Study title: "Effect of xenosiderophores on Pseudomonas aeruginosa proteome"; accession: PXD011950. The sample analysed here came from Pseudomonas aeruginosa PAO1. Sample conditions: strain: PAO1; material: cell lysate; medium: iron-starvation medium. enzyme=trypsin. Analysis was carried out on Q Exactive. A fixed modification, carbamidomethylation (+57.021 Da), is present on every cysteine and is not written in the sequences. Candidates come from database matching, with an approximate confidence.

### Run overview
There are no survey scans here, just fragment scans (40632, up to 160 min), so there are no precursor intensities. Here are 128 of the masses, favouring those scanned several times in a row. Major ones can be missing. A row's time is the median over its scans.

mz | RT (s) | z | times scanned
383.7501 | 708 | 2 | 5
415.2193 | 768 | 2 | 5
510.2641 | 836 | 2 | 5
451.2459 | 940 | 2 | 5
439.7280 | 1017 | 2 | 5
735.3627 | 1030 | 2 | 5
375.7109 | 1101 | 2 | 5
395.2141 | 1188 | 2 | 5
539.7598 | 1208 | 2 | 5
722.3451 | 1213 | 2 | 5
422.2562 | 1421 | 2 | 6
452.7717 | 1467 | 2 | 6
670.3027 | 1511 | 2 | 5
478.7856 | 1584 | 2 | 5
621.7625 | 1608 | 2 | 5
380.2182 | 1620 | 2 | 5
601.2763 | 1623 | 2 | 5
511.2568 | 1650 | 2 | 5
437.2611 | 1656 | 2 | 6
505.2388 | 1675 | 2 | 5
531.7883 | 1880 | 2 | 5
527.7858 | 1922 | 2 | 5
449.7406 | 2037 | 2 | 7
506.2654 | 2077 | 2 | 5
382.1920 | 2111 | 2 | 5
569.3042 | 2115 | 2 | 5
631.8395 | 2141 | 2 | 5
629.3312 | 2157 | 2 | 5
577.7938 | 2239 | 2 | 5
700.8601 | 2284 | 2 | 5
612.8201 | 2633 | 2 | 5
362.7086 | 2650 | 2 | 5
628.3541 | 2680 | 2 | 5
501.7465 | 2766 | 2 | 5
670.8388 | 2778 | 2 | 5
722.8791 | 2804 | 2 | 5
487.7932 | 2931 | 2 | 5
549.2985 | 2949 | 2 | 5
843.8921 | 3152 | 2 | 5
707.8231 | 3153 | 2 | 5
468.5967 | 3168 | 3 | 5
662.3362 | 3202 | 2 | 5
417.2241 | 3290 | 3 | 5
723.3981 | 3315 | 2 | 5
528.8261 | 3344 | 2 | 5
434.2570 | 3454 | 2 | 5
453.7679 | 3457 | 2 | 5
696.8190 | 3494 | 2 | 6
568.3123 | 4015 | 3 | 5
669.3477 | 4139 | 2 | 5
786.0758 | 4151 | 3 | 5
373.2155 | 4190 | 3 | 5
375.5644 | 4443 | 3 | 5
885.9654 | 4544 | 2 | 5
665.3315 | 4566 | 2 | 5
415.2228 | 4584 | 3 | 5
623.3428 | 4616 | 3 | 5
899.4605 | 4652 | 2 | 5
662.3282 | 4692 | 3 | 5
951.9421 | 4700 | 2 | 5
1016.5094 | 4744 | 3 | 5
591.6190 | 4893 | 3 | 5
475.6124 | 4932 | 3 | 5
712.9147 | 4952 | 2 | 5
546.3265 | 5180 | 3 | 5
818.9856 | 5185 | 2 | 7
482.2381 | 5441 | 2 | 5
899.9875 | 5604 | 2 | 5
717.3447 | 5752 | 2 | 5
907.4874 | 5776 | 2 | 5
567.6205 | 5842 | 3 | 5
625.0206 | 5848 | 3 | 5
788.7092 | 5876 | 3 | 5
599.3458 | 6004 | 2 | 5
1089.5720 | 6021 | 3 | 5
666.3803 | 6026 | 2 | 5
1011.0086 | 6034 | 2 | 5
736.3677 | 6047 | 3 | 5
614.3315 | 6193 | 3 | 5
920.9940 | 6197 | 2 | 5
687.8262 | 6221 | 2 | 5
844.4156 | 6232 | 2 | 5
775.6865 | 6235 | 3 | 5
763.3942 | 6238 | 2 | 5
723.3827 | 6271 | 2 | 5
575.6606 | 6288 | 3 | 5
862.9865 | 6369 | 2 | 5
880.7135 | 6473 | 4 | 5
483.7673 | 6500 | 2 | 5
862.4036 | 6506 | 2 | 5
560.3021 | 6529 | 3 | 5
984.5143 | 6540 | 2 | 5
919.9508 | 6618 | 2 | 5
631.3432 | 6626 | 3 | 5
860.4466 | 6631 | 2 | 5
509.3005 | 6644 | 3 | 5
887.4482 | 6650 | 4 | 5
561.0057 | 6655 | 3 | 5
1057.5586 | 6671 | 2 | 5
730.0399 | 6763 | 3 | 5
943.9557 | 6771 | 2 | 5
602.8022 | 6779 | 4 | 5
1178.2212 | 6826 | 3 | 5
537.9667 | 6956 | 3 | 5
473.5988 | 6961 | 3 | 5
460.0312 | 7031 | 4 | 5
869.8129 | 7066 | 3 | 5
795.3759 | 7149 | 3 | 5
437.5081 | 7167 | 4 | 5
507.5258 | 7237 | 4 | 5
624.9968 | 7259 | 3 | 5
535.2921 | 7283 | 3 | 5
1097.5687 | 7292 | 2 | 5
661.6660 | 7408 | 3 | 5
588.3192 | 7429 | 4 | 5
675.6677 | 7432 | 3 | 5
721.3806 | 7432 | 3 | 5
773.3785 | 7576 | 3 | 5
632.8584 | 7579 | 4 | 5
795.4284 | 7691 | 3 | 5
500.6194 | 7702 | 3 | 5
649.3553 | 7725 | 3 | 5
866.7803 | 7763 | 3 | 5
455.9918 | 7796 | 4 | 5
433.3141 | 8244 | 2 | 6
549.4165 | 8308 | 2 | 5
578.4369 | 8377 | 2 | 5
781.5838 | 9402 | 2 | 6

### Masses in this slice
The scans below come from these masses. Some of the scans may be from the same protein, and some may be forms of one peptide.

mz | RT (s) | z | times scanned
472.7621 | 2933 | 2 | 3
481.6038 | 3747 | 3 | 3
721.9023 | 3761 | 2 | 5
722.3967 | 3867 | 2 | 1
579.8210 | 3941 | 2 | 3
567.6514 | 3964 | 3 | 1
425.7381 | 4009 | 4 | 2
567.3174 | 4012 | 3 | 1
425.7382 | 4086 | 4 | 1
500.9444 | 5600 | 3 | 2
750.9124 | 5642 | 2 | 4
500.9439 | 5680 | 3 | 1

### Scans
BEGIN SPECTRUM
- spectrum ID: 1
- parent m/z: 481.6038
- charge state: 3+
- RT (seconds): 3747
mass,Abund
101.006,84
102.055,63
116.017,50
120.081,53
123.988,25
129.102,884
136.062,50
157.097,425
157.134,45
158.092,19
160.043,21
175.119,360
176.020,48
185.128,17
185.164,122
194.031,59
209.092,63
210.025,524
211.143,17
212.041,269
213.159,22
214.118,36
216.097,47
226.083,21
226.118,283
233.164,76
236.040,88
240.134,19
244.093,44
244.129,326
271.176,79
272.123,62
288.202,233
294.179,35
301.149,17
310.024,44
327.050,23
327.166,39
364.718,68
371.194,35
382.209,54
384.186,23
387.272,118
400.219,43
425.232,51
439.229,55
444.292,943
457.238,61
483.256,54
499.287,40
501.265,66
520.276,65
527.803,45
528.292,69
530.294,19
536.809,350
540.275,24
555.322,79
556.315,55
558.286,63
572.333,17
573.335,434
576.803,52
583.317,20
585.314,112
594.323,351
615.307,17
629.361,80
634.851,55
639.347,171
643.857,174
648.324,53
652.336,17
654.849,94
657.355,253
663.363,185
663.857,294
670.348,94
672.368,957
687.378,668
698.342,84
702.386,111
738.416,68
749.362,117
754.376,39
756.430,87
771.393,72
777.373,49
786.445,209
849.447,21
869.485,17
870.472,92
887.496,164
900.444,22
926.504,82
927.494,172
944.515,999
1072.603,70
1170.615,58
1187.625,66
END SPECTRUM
Possible peptides:
1) VGVDKGTVNEGVLR | 0.99
Ion assignments: 175.12 [y(1)]; 288.20 [y(2)]; 387.27 [y(3)]; 444.29 [y(4)]; 573.34 [y(5)]; 687.38 [y(6)]; 786.45 [y(7)]; 887.50 [y(8)]; 944.52 [y(9)]; 1072.60 [y(10)]; 536.81 [y(10)^2]; 594.32 [y(11)^2]; 643.86 [y(12)^2]; 672.37 [y(13)^2]; 157.10 [b(2)]; 371.19 [b(4)]; 499.29 [b(5)]; 657.36 [b(7)]; 756.43 [b(8)]; 870.47 [b(9)]; 634.85 [b(13)^2]; 158.09 [y(1)-17]; 271.18 [y(2)-17]; 555.32 [y(5)-18]; 670.35 [y(6)-17]; 869.49 [y(8)-18]; 926.50 [y(9)-18]; 927.49 [y(9)-17]; 527.80 [y(10)-18^2]; 528.29 [y(10)-17^2]; 1170.62 [y(11)-17]; 585.31 [y(11)-18^2]; 663.36 [y(13)-18^2]; 663.86 [y(13)-17^2]; 639.35 [b(7)-18]; 738.42 [b(8)-18]; 129.10 [a(2)]; 629.36 [a(7)]; 185.16 [int VL-28]; 213.16 [int VL]; 214.12 [int VN]; 216.10 [int NE-28]; 226.08 [int NE-18]; 244.09 [int NE]; 244.13 [int DK]; 272.12 [int GVD]; 301.15 [int DKG]; 400.22 [int GVDK]; 102.06 [imm(E)]

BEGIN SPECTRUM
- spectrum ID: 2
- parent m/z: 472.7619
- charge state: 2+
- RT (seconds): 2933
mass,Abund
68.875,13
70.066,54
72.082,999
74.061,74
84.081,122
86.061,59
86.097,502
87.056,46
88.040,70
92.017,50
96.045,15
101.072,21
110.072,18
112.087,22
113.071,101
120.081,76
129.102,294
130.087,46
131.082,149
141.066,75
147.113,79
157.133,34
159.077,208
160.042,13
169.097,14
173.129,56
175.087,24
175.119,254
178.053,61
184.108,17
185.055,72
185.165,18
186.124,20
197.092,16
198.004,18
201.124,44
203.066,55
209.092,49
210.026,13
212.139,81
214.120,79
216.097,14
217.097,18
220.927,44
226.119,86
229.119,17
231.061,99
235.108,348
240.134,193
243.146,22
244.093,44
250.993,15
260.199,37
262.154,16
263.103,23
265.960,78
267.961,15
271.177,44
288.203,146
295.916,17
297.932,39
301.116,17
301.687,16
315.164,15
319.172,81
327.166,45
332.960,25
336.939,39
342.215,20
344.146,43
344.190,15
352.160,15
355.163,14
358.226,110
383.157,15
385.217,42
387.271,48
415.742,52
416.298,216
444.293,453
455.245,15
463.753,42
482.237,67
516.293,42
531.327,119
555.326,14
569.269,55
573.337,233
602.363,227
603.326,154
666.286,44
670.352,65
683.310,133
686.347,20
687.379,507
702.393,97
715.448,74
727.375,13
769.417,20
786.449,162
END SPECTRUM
Relative to scan 1, the neutral mass is about 498.28 Da lighter. Recurring here: that scan's y(1), y(2), y(3), y(4), y(5), y(6) and y(7). Moved by the same mass: that scan's b(7) to 159.08 (b(2) here).
Possible peptides:
1) GTVNEGVLR | 0.99
Ion assignments: 175.12 [y(1)]; 288.20 [y(2)]; 387.27 [y(3)]; 444.29 [y(4)]; 573.34 [y(5)]; 687.38 [y(6)]; 344.19 [y(6)^2]; 786.45 [y(7)]; 159.08 [b(2)]; 271.18 [y(2)-17]; 555.33 [y(5)-18]; 670.35 [y(6)-17]; 769.42 [y(7)-17]; 385.22 [y(7)-17^2]; 141.07 [b(2)-18]; 240.13 [b(3)-18]; 355.16 [b(4)-17]; 131.08 [a(2)]; 463.75 [precursor-18^2]; 173.13 [int TV-28]; 186.12 [int VN-28]; 201.12 [int TV]; 214.12 [int VN]; 216.10 [int NE-28]; 244.09 [int NE]; 301.12 [int NEG]; 315.16 [int TVN]; 72.08 [imm(V)]; 74.06 [imm(T)]; 86.10 [imm(L/I)]; 87.06 [imm(N)]; 112.09 [imm(R-17)]

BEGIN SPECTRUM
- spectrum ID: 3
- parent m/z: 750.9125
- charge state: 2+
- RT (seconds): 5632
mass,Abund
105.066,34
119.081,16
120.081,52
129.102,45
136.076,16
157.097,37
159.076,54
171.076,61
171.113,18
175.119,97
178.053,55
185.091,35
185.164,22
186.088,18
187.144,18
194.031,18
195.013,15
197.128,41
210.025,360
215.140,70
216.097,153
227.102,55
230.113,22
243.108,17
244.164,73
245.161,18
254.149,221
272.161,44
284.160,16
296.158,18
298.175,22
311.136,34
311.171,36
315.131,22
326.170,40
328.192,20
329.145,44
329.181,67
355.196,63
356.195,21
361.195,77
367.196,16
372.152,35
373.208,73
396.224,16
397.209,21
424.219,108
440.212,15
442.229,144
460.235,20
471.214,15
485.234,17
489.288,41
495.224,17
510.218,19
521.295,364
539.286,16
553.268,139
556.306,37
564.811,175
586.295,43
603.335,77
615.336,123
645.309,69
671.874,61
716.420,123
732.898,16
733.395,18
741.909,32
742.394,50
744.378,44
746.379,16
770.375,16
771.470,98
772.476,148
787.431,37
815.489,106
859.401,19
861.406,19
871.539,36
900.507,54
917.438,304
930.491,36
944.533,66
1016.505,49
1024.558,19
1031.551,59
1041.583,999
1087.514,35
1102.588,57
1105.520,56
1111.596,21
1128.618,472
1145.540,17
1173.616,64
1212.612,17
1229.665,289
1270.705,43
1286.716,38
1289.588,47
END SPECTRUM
Possible peptides:
1) GTLTSPEVLNKWR | 0.99
Ion assignments: 175.12 [y(1)]; 361.20 [y(2)]; 489.29 [y(3)]; 603.34 [y(4)]; 716.42 [y(5)]; 815.49 [y(6)]; 944.53 [y(7)]; 1041.58 [y(8)]; 521.30 [y(8)^2]; 1128.62 [y(9)]; 564.81 [y(9)^2]; 1229.67 [y(10)]; 615.34 [y(10)^2]; 671.87 [y(11)^2]; 159.08 [b(2)]; 272.16 [b(3)]; 373.21 [b(4)]; 460.24 [b(5)]; 1024.56 [y(8)-17]; 1111.60 [y(9)-17]; 254.15 [b(3)-18]; 355.20 [b(4)-18]; 442.23 [b(5)-18]; 539.29 [b(6)-18]; 244.16 [a(3)]; 741.91 [precursor-18^2]; 742.39 [precursor-17^2]; 157.10 [int SP-28]; 185.09 [int SP]; 187.14 [int TL-28]; 197.13 [int TL-18]; 215.14 [int TL]; 227.10 [int PE]; 326.17 [int PEV]

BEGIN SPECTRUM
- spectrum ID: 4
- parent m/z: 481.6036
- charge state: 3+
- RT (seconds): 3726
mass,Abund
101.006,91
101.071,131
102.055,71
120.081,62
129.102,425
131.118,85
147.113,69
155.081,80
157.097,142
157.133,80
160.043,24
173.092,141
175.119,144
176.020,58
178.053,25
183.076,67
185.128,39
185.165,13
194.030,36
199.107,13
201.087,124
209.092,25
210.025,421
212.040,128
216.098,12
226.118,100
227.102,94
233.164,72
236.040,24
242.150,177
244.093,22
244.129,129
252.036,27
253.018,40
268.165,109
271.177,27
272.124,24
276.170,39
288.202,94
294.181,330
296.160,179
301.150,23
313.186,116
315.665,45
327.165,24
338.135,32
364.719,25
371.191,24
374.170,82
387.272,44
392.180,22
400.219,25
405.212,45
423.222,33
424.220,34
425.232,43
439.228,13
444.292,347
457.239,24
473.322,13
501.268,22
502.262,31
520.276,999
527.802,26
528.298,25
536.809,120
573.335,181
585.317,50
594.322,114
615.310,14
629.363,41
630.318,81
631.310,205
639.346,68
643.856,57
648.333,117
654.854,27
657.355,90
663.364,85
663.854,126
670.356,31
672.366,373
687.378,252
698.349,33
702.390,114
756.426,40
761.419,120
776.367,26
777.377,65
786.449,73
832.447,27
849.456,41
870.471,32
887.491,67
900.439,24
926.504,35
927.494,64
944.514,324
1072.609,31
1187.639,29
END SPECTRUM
Same precursor as scan 1 and at about the same time. Shared peaks include that scan's y(7), y(8), y(9), y(10), y(10)^2, y(11)^2, y(12)^2 and y(13)^2.
Possible peptides:
1) VGVDKGTVNEGVLR | 0.99
Ion assignments: 175.12 [y(1)]; 288.20 [y(2)]; 387.27 [y(3)]; 444.29 [y(4)]; 573.34 [y(5)]; 687.38 [y(6)]; 786.45 [y(7)]; 887.49 [y(8)]; 944.51 [y(9)]; 1072.61 [y(10)]; 536.81 [y(10)^2]; 1187.64 [y(11)]; 594.32 [y(11)^2]; 643.86 [y(12)^2]; 672.37 [y(13)^2]; 157.10 [b(2)]; 371.19 [b(4)]; 657.36 [b(7)]; 756.43 [b(8)]; 870.47 [b(9)]; 271.18 [y(2)-17]; 670.36 [y(6)-17]; 926.50 [y(9)-18]; 927.49 [y(9)-17]; 527.80 [y(10)-18^2]; 528.30 [y(10)-17^2]; 585.32 [y(11)-18^2]; 663.36 [y(13)-18^2]; 663.85 [y(13)-17^2]; 639.35 [b(7)-18]; 129.10 [a(2)]; 629.36 [a(7)]; 272.12 [int GVD]; 301.15 [int DKG]; 400.22 [int GVDK]; 102.06 [imm(E)]
Probable co-eluting peptide: EALQPEFK (2+, m/z 481.25): 147.11 [y(1)]; 201.09 [b(2)]; 294.18 [y(2)]; 423.22 [y(3)]; 520.28 [y(4)]; 648.33 [y(5)]; 761.42 [y(6)]

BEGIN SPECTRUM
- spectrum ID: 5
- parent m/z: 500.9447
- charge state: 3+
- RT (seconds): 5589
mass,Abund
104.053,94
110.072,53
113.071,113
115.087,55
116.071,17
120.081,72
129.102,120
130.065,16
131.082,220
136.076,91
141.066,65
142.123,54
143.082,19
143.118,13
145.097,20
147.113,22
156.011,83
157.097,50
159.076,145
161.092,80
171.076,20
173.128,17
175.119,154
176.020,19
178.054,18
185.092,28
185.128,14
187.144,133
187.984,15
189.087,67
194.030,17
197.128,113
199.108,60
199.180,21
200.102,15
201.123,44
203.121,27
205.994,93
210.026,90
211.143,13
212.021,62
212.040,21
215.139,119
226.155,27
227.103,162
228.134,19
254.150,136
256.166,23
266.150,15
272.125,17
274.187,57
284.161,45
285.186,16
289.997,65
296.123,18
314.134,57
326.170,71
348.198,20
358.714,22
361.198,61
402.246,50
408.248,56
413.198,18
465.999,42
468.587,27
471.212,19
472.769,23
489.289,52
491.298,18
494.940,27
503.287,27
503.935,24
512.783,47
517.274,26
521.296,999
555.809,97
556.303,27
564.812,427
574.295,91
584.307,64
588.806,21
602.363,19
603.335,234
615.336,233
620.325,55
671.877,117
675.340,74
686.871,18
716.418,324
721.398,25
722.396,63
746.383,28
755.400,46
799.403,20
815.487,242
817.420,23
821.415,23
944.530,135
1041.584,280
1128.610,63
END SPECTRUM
Same neutral mass as scan 3, at another charge. The peaks in common include scan 3's y(6), y(7), y(8), y(8)^2, y(9), y(9)^2, y(10)^2 and y(11)^2.
Possible peptides:
1) GTLTSPEVLNKWR | 0.99
Ion assignments: 175.12 [y(1)]; 361.20 [y(2)]; 489.29 [y(3)]; 603.34 [y(4)]; 716.42 [y(5)]; 358.71 [y(5)^2]; 815.49 [y(6)]; 408.25 [y(6)^2]; 944.53 [y(7)]; 472.77 [y(7)^2]; 1041.58 [y(8)]; 521.30 [y(8)^2]; 1128.61 [y(9)]; 564.81 [y(9)^2]; 615.34 [y(10)^2]; 671.88 [y(11)^2]; 722.40 [y(12)^2]; 159.08 [b(2)]; 512.78 [y(8)-17^2]; 555.81 [y(9)-18^2]; 556.30 [y(9)-17^2]; 141.07 [b(2)-18]; 254.15 [b(3)-18]; 131.08 [a(2)]; 494.94 [precursor-18^3]; 157.10 [int SP-28]; 161.09 [int TS-28]; 171.08 [int TS-18]; 185.09 [int SP]; 187.14 [int TL-28]; 189.09 [int TS]; 197.13 [int TL-18]; 199.11 [int PE-28]; 215.14 [int TL]; 227.10 [int PE]; 228.13 [int LN]; 296.12 [int SPE-18]; 314.13 [int SPE]; 326.17 [int PEV]

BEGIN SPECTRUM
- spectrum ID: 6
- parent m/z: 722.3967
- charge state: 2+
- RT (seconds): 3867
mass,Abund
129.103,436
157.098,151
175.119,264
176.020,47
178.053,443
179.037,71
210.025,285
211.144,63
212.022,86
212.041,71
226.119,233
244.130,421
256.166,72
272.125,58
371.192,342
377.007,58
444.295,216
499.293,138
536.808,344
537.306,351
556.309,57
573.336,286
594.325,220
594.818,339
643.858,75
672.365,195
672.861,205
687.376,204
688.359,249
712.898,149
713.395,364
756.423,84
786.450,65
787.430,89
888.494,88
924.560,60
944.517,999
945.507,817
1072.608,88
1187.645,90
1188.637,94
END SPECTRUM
Possible peptides:
1) VGVDKGTVNEGVLR as its M+1 isotope | 0.85
2) something else | 0.15
Ion assignments: 175.12 [y(1)]; 444.30 [y(4)]; 573.34 [y(5)]; 687.38 [y(6)]; 786.45 [y(7)]; 944.52 [y(9)]; 1072.61 [y(10)]; 536.81 [y(10)^2]; 1187.65 [y(11)]; 594.33 [y(11)^2]; 643.86 [y(12)^2]; 672.37 [y(13)^2]; 157.10 [b(2)]; 256.17 [b(3)]; 371.19 [b(4)]; 499.29 [b(5)]; 556.31 [b(6)]; 756.42 [b(8)]; 129.10 [a(2)]; 712.90 [precursor-18^2]; 713.40 [precursor-17^2]; 244.13 [int DK]; 272.13 [int GVD]; 537.31 [y(10)^2+i]; 672.86 [y(13)^2+i]

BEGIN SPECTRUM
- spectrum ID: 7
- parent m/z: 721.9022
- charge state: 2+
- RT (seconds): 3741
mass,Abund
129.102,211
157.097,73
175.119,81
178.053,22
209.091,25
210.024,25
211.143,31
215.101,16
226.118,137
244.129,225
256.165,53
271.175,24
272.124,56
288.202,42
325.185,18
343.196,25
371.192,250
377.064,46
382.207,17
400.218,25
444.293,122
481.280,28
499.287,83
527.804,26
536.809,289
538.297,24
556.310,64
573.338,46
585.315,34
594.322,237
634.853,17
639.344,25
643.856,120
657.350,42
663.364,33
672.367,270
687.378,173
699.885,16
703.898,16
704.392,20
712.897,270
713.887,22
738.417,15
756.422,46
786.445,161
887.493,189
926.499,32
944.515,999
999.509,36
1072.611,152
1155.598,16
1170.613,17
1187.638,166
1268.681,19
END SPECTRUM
Same neutral mass as scan 1, at another charge and at about the same time. Shared peaks include that scan's y(7), y(8), y(9), y(10), y(10)^2, y(11)^2, y(12)^2 and y(13)^2.
Possible peptides:
1) VGVDKGTVNEGVLR | 0.99
Ion assignments: 175.12 [y(1)]; 288.20 [y(2)]; 444.29 [y(4)]; 573.34 [y(5)]; 687.38 [y(6)]; 786.45 [y(7)]; 887.49 [y(8)]; 944.52 [y(9)]; 1072.61 [y(10)]; 536.81 [y(10)^2]; 1187.64 [y(11)]; 594.32 [y(11)^2]; 643.86 [y(12)^2]; 672.37 [y(13)^2]; 157.10 [b(2)]; 256.17 [b(3)]; 371.19 [b(4)]; 499.29 [b(5)]; 556.31 [b(6)]; 657.35 [b(7)]; 756.42 [b(8)]; 999.51 [b(10)]; 1155.60 [b(12)]; 1268.68 [b(13)]; 271.18 [y(2)-17]; 926.50 [y(9)-18]; 527.80 [y(10)-18^2]; 1170.61 [y(11)-17]; 585.32 [y(11)-18^2]; 663.36 [y(13)-18^2]; 481.28 [b(5)-18]; 538.30 [b(6)-18]; 639.34 [b(7)-18]; 738.42 [b(8)-18]; 129.10 [a(2)]; 343.20 [a(4)]; 712.90 [precursor-18^2]; 215.10 [int VD]; 244.13 [int DK]; 272.12 [int GVD]; 400.22 [int GVDK]

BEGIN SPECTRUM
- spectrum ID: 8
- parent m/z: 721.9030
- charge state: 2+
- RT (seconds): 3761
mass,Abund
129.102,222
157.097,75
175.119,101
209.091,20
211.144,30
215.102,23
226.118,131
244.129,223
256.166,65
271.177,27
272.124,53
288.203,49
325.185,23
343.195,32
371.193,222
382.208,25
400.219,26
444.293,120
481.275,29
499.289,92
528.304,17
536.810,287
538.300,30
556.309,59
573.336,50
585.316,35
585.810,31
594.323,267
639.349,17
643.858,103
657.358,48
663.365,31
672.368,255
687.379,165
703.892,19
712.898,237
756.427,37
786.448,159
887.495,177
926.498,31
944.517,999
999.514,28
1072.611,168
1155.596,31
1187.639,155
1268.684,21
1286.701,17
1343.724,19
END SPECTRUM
The same precursor as scan 7 and at about the same time. Recurring here: that scan's y(8), y(9), y(10), y(10)^2, y(11), y(11)^2, y(12)^2 and y(13)^2.
Possible peptides:
1) VGVDKGTVNEGVLR | 0.99
Ion assignments: 175.12 [y(1)]; 288.20 [y(2)]; 444.29 [y(4)]; 573.34 [y(5)]; 687.38 [y(6)]; 786.45 [y(7)]; 887.50 [y(8)]; 944.52 [y(9)]; 1072.61 [y(10)]; 536.81 [y(10)^2]; 1187.64 [y(11)]; 594.32 [y(11)^2]; 1286.70 [y(12)]; 643.86 [y(12)^2]; 1343.72 [y(13)]; 672.37 [y(13)^2]; 157.10 [b(2)]; 256.17 [b(3)]; 371.19 [b(4)]; 499.29 [b(5)]; 556.31 [b(6)]; 657.36 [b(7)]; 756.43 [b(8)]; 999.51 [b(10)]; 1155.60 [b(12)]; 1268.68 [b(13)]; 271.18 [y(2)-17]; 926.50 [y(9)-18]; 585.32 [y(11)-18^2]; 585.81 [y(11)-17^2]; 663.37 [y(13)-18^2]; 481.28 [b(5)-18]; 538.30 [b(6)-18]; 639.35 [b(7)-18]; 129.10 [a(2)]; 343.20 [a(4)]; 712.90 [precursor-18^2]; 215.10 [int VD]; 244.13 [int DK]; 272.12 [int GVD]; 400.22 [int GVDK]

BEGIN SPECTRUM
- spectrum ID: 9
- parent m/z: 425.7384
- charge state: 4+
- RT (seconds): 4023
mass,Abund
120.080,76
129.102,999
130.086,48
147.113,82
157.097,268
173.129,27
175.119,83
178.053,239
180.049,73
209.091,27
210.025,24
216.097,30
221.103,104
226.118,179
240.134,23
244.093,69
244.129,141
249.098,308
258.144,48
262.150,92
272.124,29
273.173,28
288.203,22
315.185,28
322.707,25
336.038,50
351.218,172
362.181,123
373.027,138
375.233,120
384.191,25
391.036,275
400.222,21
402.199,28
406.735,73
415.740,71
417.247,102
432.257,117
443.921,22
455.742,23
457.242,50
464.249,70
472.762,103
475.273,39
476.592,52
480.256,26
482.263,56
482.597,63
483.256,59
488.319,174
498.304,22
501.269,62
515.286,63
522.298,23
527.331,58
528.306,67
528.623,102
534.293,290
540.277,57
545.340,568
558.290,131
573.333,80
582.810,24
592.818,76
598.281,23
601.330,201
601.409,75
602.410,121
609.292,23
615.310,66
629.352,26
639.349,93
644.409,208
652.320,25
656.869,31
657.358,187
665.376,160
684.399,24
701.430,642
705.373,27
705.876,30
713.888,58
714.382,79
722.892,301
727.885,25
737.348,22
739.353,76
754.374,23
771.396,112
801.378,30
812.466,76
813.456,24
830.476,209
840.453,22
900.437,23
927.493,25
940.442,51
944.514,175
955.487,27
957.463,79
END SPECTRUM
Compared with scan 8, the neutral mass is about 257.13 Da heavier. Recurring here: scan 8's b(2) and b(7). Moved by the same mass: that scan's y(1) to 432.26 (y(3) here), y(2) to 545.34 (y(4) here), y(4) to 701.43 (y(6) here), y(5) to 830.48 (y(7) here), y(6) to 944.51 (y(8) here).
Possible peptides:
1) VGVDKGTVNEGVLREK | 0.99
Ion assignments: 147.11 [y(1)]; 432.26 [y(3)]; 545.34 [y(4)]; 273.17 [y(4)^2]; 644.41 [y(5)]; 322.71 [y(5)^2]; 701.43 [y(6)]; 351.22 [y(6)^2]; 830.48 [y(7)]; 415.74 [y(7)^2]; 944.51 [y(8)]; 472.76 [y(8)^2]; 522.30 [y(9)^2]; 601.33 [y(11)^2]; 665.38 [y(12)^2]; 443.92 [y(12)^3]; 722.89 [y(13)^2]; 482.26 [y(13)^3]; 515.29 [y(14)^3]; 534.29 [y(15)^3]; 157.10 [b(2)]; 657.36 [b(7)]; 130.09 [y(1)-17]; 258.14 [y(2)-18]; 527.33 [y(4)-18]; 684.40 [y(6)-17]; 812.47 [y(7)-18]; 406.74 [y(7)-18^2]; 927.49 [y(8)-17]; 464.25 [y(8)-17^2]; 592.82 [y(11)-17^2]; 656.87 [y(12)-17^2]; 713.89 [y(13)-18^2]; 714.38 [y(13)-17^2]; 639.35 [b(7)-18]; 129.10 [a(2)]; 216.10 [int NE-28]; 244.09 [int NE]; 244.13 [int DK]; 272.12 [int GVD]; 400.22 [int GVDK]; 402.20 [int DKGT]; 498.30 [int VLRE]; 482.60 [y(13)^3+i]

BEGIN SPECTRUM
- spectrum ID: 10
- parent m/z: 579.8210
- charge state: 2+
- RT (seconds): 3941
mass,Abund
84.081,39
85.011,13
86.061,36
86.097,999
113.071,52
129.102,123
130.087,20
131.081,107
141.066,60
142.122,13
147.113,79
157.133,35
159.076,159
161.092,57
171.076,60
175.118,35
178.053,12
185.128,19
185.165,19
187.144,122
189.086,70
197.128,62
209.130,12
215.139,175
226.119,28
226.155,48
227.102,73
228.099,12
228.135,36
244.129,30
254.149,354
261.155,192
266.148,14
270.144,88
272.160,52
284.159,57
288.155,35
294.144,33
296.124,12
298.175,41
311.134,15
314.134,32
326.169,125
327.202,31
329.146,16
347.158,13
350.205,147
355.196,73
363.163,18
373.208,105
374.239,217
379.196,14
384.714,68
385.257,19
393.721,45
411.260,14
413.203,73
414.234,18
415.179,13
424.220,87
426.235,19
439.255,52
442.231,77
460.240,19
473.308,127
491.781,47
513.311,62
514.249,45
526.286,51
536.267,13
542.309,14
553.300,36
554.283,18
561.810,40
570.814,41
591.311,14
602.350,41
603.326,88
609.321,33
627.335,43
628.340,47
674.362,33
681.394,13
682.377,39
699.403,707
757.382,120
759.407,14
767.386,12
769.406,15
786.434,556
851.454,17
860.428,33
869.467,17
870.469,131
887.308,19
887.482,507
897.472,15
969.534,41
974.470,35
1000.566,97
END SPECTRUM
Relative to scan 3, this peptide measures about 342.18 Da lighter. Recurring here: scan 3's b(2), b(3), b(4) and b(5). Shifted by that mass: that scan's y(4) to 261.16 (y(2) here), y(5) to 374.24 (y(3) here), y(6) to 473.31 (y(4) here), y(7) to 602.35 (y(5) here), y(8) to 699.40 (y(6) here).
Possible peptides:
1) GTLTSPEVLNK | 0.99
Ion assignments: 147.11 [y(1)]; 261.16 [y(2)]; 374.24 [y(3)]; 473.31 [y(4)]; 602.35 [y(5)]; 699.40 [y(6)]; 350.21 [y(6)^2]; 786.43 [y(7)]; 393.72 [y(7)^2]; 887.48 [y(8)]; 1000.57 [y(9)]; 159.08 [b(2)]; 272.16 [b(3)]; 373.21 [b(4)]; 460.24 [b(5)]; 129.10 [y(1)-18]; 130.09 [y(1)-17]; 244.13 [y(2)-17]; 681.39 [y(6)-18]; 682.38 [y(6)-17]; 769.41 [y(7)-17]; 384.71 [y(7)-18^2]; 869.47 [y(8)-18]; 491.78 [y(9)-18^2]; 542.31 [y(10)-18^2]; 141.07 [b(2)-18]; 254.15 [b(3)-18]; 355.20 [b(4)-18]; 442.23 [b(5)-18]; 767.39 [b(8)-18]; 131.08 [a(2)]; 570.81 [precursor-18^2]; 161.09 [int TS-28]; 171.08 [int TS-18]; 187.14 [int TL-28]; 189.09 [int TS]; 197.13 [int TL-18]; 215.14 [int TL]; 227.10 [int PE]; 228.14 [int LN]; 296.12 [int SPE-18]; 314.13 [int SPE]; 326.17 [int PEV]; 327.20 [int VLN]; 413.20 [int SPEV]; 415.18 [int TSPE]; 439.26 [int PEVL]; 553.30 [int PEVLN]; 84.08 [imm(K-17)]; 86.10 [imm(L/I)]

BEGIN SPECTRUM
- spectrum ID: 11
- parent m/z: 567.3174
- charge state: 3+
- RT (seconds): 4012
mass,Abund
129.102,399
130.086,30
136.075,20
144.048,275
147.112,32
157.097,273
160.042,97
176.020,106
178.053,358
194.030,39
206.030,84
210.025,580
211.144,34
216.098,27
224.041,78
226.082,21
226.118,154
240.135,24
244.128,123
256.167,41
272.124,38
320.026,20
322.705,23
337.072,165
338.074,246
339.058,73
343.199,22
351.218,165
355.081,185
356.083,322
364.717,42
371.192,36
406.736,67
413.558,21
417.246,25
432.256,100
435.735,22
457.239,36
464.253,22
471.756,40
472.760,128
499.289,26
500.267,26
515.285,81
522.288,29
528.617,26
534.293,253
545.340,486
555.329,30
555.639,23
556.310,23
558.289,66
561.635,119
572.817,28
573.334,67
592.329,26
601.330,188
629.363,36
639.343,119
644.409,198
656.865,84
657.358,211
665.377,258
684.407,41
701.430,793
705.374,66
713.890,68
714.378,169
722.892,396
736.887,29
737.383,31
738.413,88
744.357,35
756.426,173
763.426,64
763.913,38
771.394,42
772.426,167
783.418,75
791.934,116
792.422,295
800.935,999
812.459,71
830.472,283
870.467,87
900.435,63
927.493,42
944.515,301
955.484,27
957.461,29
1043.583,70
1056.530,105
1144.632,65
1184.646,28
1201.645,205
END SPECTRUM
Same neutral mass as scan 9, at another charge and at about the same time. Shared peaks include that scan's y(7), y(8), y(8)^2, y(11)^2, y(12)^2, y(13)^2, y(14)^3 and y(15)^3.
Possible peptides:
1) VGVDKGTVNEGVLREK | 0.99
Ion assignments: 147.11 [y(1)]; 432.26 [y(3)]; 545.34 [y(4)]; 644.41 [y(5)]; 322.71 [y(5)^2]; 701.43 [y(6)]; 351.22 [y(6)^2]; 830.47 [y(7)]; 944.52 [y(8)]; 472.76 [y(8)^2]; 1043.58 [y(9)]; 1144.63 [y(10)]; 572.82 [y(10)^2]; 1201.65 [y(11)]; 601.33 [y(11)^2]; 665.38 [y(12)^2]; 722.89 [y(13)^2]; 772.43 [y(14)^2]; 515.29 [y(14)^3]; 800.94 [y(15)^2]; 534.29 [y(15)^3]; 157.10 [b(2)]; 256.17 [b(3)]; 371.19 [b(4)]; 499.29 [b(5)]; 556.31 [b(6)]; 657.36 [b(7)]; 756.43 [b(8)]; 870.47 [b(9)]; 435.74 [b(9)^2]; 1056.53 [b(11)]; 130.09 [y(1)-17]; 684.41 [y(6)-17]; 812.46 [y(7)-18]; 406.74 [y(7)-18^2]; 927.49 [y(8)-17]; 464.25 [y(8)-17^2]; 592.33 [y(11)-18^2]; 656.87 [y(12)-17^2]; 713.89 [y(13)-18^2]; 714.38 [y(13)-17^2]; 763.43 [y(14)-18^2]; 763.91 [y(14)-17^2]; 791.93 [y(15)-18^2]; 792.42 [y(15)-17^2]; 639.34 [b(7)-18]; 738.41 [b(8)-18]; 129.10 [a(2)]; 343.20 [a(4)]; 629.36 [a(7)]; 561.64 [precursor-17^3]; 244.13 [int DK]; 272.12 [int GVD]

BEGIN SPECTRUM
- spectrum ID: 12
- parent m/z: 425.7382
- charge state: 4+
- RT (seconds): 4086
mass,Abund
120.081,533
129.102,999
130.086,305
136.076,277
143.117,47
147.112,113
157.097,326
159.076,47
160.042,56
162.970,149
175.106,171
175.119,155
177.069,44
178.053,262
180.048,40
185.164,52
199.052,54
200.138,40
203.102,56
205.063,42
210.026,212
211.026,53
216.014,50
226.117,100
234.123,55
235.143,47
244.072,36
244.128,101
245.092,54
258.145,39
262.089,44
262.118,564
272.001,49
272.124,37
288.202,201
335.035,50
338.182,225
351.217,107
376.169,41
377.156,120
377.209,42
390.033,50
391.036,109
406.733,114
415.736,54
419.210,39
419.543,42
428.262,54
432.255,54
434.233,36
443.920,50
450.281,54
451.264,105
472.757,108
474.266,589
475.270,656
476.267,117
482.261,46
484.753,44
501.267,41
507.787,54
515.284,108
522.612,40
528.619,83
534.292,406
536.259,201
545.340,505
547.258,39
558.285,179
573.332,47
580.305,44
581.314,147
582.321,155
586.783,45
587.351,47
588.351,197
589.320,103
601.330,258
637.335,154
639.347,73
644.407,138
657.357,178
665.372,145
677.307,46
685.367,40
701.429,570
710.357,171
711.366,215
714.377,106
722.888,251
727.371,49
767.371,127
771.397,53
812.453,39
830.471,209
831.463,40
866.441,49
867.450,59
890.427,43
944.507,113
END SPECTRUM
Same precursor as scan 9. Shared peaks include scan 9's y(8)^2, y(11)^2, y(12)^2, y(12)^3, y(13)^2, y(13)^3, y(14)^3 and y(15)^3.
Possible peptides:
1) VGVDKGTVNEGVLREK | 0.99
Ion assignments: 147.11 [y(1)]; 432.26 [y(3)]; 545.34 [y(4)]; 644.41 [y(5)]; 701.43 [y(6)]; 351.22 [y(6)^2]; 830.47 [y(7)]; 415.74 [y(7)^2]; 944.51 [y(8)]; 472.76 [y(8)^2]; 601.33 [y(11)^2]; 665.37 [y(12)^2]; 443.92 [y(12)^3]; 722.89 [y(13)^2]; 482.26 [y(13)^3]; 515.28 [y(14)^3]; 534.29 [y(15)^3]; 157.10 [b(2)]; 657.36 [b(7)]; 130.09 [y(1)-17]; 258.15 [y(2)-18]; 812.45 [y(7)-18]; 406.73 [y(7)-18^2]; 714.38 [y(13)-17^2]; 639.35 [b(7)-18]; 129.10 [a(2)]; 272.12 [int GVD]

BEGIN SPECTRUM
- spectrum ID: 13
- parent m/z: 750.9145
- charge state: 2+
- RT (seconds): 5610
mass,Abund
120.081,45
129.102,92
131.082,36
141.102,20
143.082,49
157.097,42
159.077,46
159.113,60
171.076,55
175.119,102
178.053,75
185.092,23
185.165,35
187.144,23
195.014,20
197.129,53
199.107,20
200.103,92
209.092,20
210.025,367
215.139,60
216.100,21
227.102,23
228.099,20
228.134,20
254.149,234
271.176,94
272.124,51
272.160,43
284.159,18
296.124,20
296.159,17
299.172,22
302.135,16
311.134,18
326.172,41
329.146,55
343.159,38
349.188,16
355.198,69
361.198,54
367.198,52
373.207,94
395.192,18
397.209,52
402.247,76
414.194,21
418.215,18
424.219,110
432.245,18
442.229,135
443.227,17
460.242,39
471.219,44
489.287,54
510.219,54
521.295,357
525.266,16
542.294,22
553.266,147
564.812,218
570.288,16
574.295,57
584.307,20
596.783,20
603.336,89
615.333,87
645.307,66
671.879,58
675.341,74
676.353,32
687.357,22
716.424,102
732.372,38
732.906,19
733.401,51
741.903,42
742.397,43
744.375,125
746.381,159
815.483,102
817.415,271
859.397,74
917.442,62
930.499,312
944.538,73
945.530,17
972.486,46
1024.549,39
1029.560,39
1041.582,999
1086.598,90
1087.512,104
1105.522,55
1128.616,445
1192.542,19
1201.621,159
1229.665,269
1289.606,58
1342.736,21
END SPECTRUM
Same neutral mass as scan 5, in a different charge state and at about the same time. Shared peaks include that scan's y(6), y(7), y(8), y(8)^2, y(9), y(9)^2, y(10)^2 and y(11)^2.
Possible peptides:
1) GTLTSPEVLNKWR | 0.99
Ion assignments: 175.12 [y(1)]; 361.20 [y(2)]; 489.29 [y(3)]; 603.34 [y(4)]; 716.42 [y(5)]; 815.48 [y(6)]; 944.54 [y(7)]; 1041.58 [y(8)]; 521.30 [y(8)^2]; 1128.62 [y(9)]; 564.81 [y(9)^2]; 1229.67 [y(10)]; 615.33 [y(10)^2]; 1342.74 [y(11)]; 671.88 [y(11)^2]; 159.08 [b(2)]; 272.16 [b(3)]; 373.21 [b(4)]; 460.24 [b(5)]; 1024.55 [y(8)-17]; 254.15 [b(3)-18]; 355.20 [b(4)-18]; 442.23 [b(5)-18]; 131.08 [a(2)]; 432.25 [a(5)]; 741.90 [precursor-18^2]; 742.40 [precursor-17^2]; 157.10 [int SP-28]; 185.09 [int SP]; 187.14 [int TL-28]; 197.13 [int TL-18]; 199.11 [int PE-28]; 209.09 [int PE-18]; 215.14 [int TL]; 227.10 [int PE]; 228.13 [int LN]; 326.17 [int PEV]
Probable co-eluting peptide: AAGVDGVLAATGDAVGR (2+, m/z 750.39): 143.08 [b(2)]; 200.10 [b(3)]; 299.17 [b(4)]; 402.25 [y(4)]; 471.22 [b(6)]; 570.29 [b(7)]; 574.30 [y(6)]; 675.34 [y(7)]; 746.38 [y(8)]; 817.42 [y(9)]; 930.50 [y(10)]; 1201.62 [y(13)]

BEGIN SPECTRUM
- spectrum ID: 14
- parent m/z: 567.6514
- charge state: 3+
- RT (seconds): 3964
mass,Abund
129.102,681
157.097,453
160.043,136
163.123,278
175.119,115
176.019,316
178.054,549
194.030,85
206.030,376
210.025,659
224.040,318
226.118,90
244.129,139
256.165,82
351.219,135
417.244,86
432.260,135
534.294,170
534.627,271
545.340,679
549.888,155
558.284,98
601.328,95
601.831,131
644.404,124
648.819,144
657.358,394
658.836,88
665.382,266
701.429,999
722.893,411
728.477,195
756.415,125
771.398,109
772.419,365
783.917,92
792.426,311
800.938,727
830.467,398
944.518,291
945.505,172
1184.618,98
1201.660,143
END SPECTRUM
Possible peptides:
1) VGVDKGTVNEGVLREK as its M+1 isotope | 0.99
Ion assignments: 432.26 [y(3)]; 545.34 [y(4)]; 644.40 [y(5)]; 701.43 [y(6)]; 351.22 [y(6)^2]; 830.47 [y(7)]; 944.52 [y(8)]; 1201.66 [y(11)]; 601.33 [y(11)^2]; 665.38 [y(12)^2]; 722.89 [y(13)^2]; 772.42 [y(14)^2]; 800.94 [y(15)^2]; 534.29 [y(15)^3]; 157.10 [b(2)]; 256.17 [b(3)]; 657.36 [b(7)]; 756.42 [b(8)]; 1184.62 [y(11)-17]; 792.43 [y(15)-17^2]; 129.10 [a(2)]; 244.13 [int DK]; 534.63 [y(15)^3+i]; 601.83 [y(11)^2+i]

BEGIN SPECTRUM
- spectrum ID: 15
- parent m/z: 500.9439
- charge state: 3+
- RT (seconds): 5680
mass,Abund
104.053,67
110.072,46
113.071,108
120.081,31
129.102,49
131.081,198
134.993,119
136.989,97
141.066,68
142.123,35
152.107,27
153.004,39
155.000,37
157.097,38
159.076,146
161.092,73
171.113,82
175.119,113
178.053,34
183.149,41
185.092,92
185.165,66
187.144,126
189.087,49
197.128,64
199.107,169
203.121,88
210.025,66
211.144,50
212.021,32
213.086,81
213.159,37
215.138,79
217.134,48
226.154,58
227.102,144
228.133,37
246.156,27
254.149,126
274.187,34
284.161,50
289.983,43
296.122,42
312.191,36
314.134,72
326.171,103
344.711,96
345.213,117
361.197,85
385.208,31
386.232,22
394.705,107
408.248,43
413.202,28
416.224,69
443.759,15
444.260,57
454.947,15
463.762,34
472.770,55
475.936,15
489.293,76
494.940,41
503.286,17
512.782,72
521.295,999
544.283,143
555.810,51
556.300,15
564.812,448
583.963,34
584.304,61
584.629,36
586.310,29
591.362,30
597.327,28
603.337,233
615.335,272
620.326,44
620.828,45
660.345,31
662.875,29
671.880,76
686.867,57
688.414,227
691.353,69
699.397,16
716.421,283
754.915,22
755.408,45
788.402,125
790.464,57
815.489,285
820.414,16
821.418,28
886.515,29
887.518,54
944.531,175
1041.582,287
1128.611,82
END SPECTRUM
Same neutral mass as scan 3, at another charge. The peaks in common include that scan's y(6), y(7), y(8), y(8)^2, y(9), y(9)^2, y(10)^2 and y(11)^2.
Possible peptides:
1) GTLTSPEVLNKWR | 0.99
Ion assignments: 175.12 [y(1)]; 361.20 [y(2)]; 489.29 [y(3)]; 603.34 [y(4)]; 716.42 [y(5)]; 815.49 [y(6)]; 408.25 [y(6)^2]; 944.53 [y(7)]; 472.77 [y(7)^2]; 1041.58 [y(8)]; 521.30 [y(8)^2]; 1128.61 [y(9)]; 564.81 [y(9)^2]; 615.34 [y(10)^2]; 671.88 [y(11)^2]; 159.08 [b(2)]; 586.31 [y(4)-17]; 699.40 [y(5)-17]; 463.76 [y(7)-18^2]; 512.78 [y(8)-17^2]; 555.81 [y(9)-18^2]; 556.30 [y(9)-17^2]; 662.88 [y(11)-18^2]; 141.07 [b(2)-18]; 254.15 [b(3)-18]; 131.08 [a(2)]; 494.94 [precursor-18^3]; 157.10 [int SP-28]; 161.09 [int TS-28]; 185.09 [int SP]; 185.17 [int VL-28]; 187.14 [int TL-28]; 189.09 [int TS]; 197.13 [int TL-18]; 199.11 [int PE-28]; 213.16 [int VL]; 215.14 [int TL]; 227.10 [int PE]; 228.13 [int LN]; 296.12 [int SPE-18]; 314.13 [int SPE]; 326.17 [int PEV]; 413.20 [int SPEV]

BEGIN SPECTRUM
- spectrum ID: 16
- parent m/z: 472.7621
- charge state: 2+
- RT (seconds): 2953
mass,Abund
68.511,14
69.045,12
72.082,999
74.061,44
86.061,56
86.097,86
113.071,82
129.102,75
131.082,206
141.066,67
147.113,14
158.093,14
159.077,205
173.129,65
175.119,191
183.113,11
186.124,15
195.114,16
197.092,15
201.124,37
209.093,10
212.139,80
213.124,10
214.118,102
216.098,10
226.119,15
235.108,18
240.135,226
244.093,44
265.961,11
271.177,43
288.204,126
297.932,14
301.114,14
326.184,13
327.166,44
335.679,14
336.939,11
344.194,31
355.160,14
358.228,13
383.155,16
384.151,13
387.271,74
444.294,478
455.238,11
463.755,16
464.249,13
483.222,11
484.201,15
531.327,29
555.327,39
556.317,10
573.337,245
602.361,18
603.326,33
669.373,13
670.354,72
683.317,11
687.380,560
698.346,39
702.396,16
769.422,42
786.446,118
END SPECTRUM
The same precursor as scan 2 and at about the same time. Shared peaks include that scan's y(1), y(2), y(3), y(4), y(5), y(6), y(6)^2 and y(7).
Possible peptides:
1) GTVNEGVLR | 0.99
Ion assignments: 175.12 [y(1)]; 288.20 [y(2)]; 387.27 [y(3)]; 444.29 [y(4)]; 573.34 [y(5)]; 687.38 [y(6)]; 344.19 [y(6)^2]; 786.45 [y(7)]; 159.08 [b(2)]; 158.09 [y(1)-17]; 271.18 [y(2)-17]; 555.33 [y(5)-18]; 669.37 [y(6)-18]; 670.35 [y(6)-17]; 335.68 [y(6)-17^2]; 769.42 [y(7)-17]; 141.07 [b(2)-18]; 240.14 [b(3)-18]; 355.16 [b(4)-17]; 483.22 [b(5)-18]; 484.20 [b(5)-17]; 131.08 [a(2)]; 463.76 [precursor-18^2]; 464.25 [precursor-17^2]; 173.13 [int TV-28]; 183.11 [int TV-18]; 186.12 [int VN-28]; 201.12 [int TV]; 214.12 [int VN]; 216.10 [int NE-28]; 244.09 [int NE]; 301.11 [int NEG]; 72.08 [imm(V)]; 74.06 [imm(T)]; 86.10 [imm(L/I)]

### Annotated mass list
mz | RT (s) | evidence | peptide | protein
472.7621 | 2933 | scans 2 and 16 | GTVNEGVLR | Probable binding protein component of ABC transporter (Q9I1R3)
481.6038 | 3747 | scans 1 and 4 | VGVDKGTVNEGVLR | Probable binding protein component of ABC transporter (Q9I1R3)
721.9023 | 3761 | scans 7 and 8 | VGVDKGTVNEGVLR | Probable binding protein component of ABC transporter (Q9I1R3)
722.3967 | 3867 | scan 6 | VGVDKGTVNEGVLR as its M+1 isotope | Probable binding protein component of ABC transporter (Q9I1R3)
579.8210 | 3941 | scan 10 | GTLTSPEVLNK | Probable binding protein component of ABC transporter (Q9I1R3)
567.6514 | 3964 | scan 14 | VGVDKGTVNEGVLREK as its M+1 isotope | Probable binding protein component of ABC transporter (Q9I1R3)
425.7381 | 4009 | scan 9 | VGVDKGTVNEGVLREK | Probable binding protein component of ABC transporter (Q9I1R3)
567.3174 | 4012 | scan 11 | VGVDKGTVNEGVLREK | Probable binding protein component of ABC transporter (Q9I1R3)
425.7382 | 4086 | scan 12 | VGVDKGTVNEGVLREK | Probable binding protein component of ABC transporter (Q9I1R3)
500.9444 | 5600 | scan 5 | GTLTSPEVLNKWR | Probable binding protein component of ABC transporter (Q9I1R3)
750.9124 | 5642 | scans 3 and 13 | GTLTSPEVLNKWR | Probable binding protein component of ABC transporter (Q9I1R3)
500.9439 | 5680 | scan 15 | GTLTSPEVLNKWR | Probable binding protein component of ABC transporter (Q9I1R3)

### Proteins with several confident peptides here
- Scans 1, 2, 3, 4, 5, 6, 7, 8, 9, 10, 11, 12, 13, 14, 15 and 16: 5 peptides of Probable binding protein component of ABC transporter (PA2204, Q9I1R3). These scans cover residues 127-155 of its 268 residues.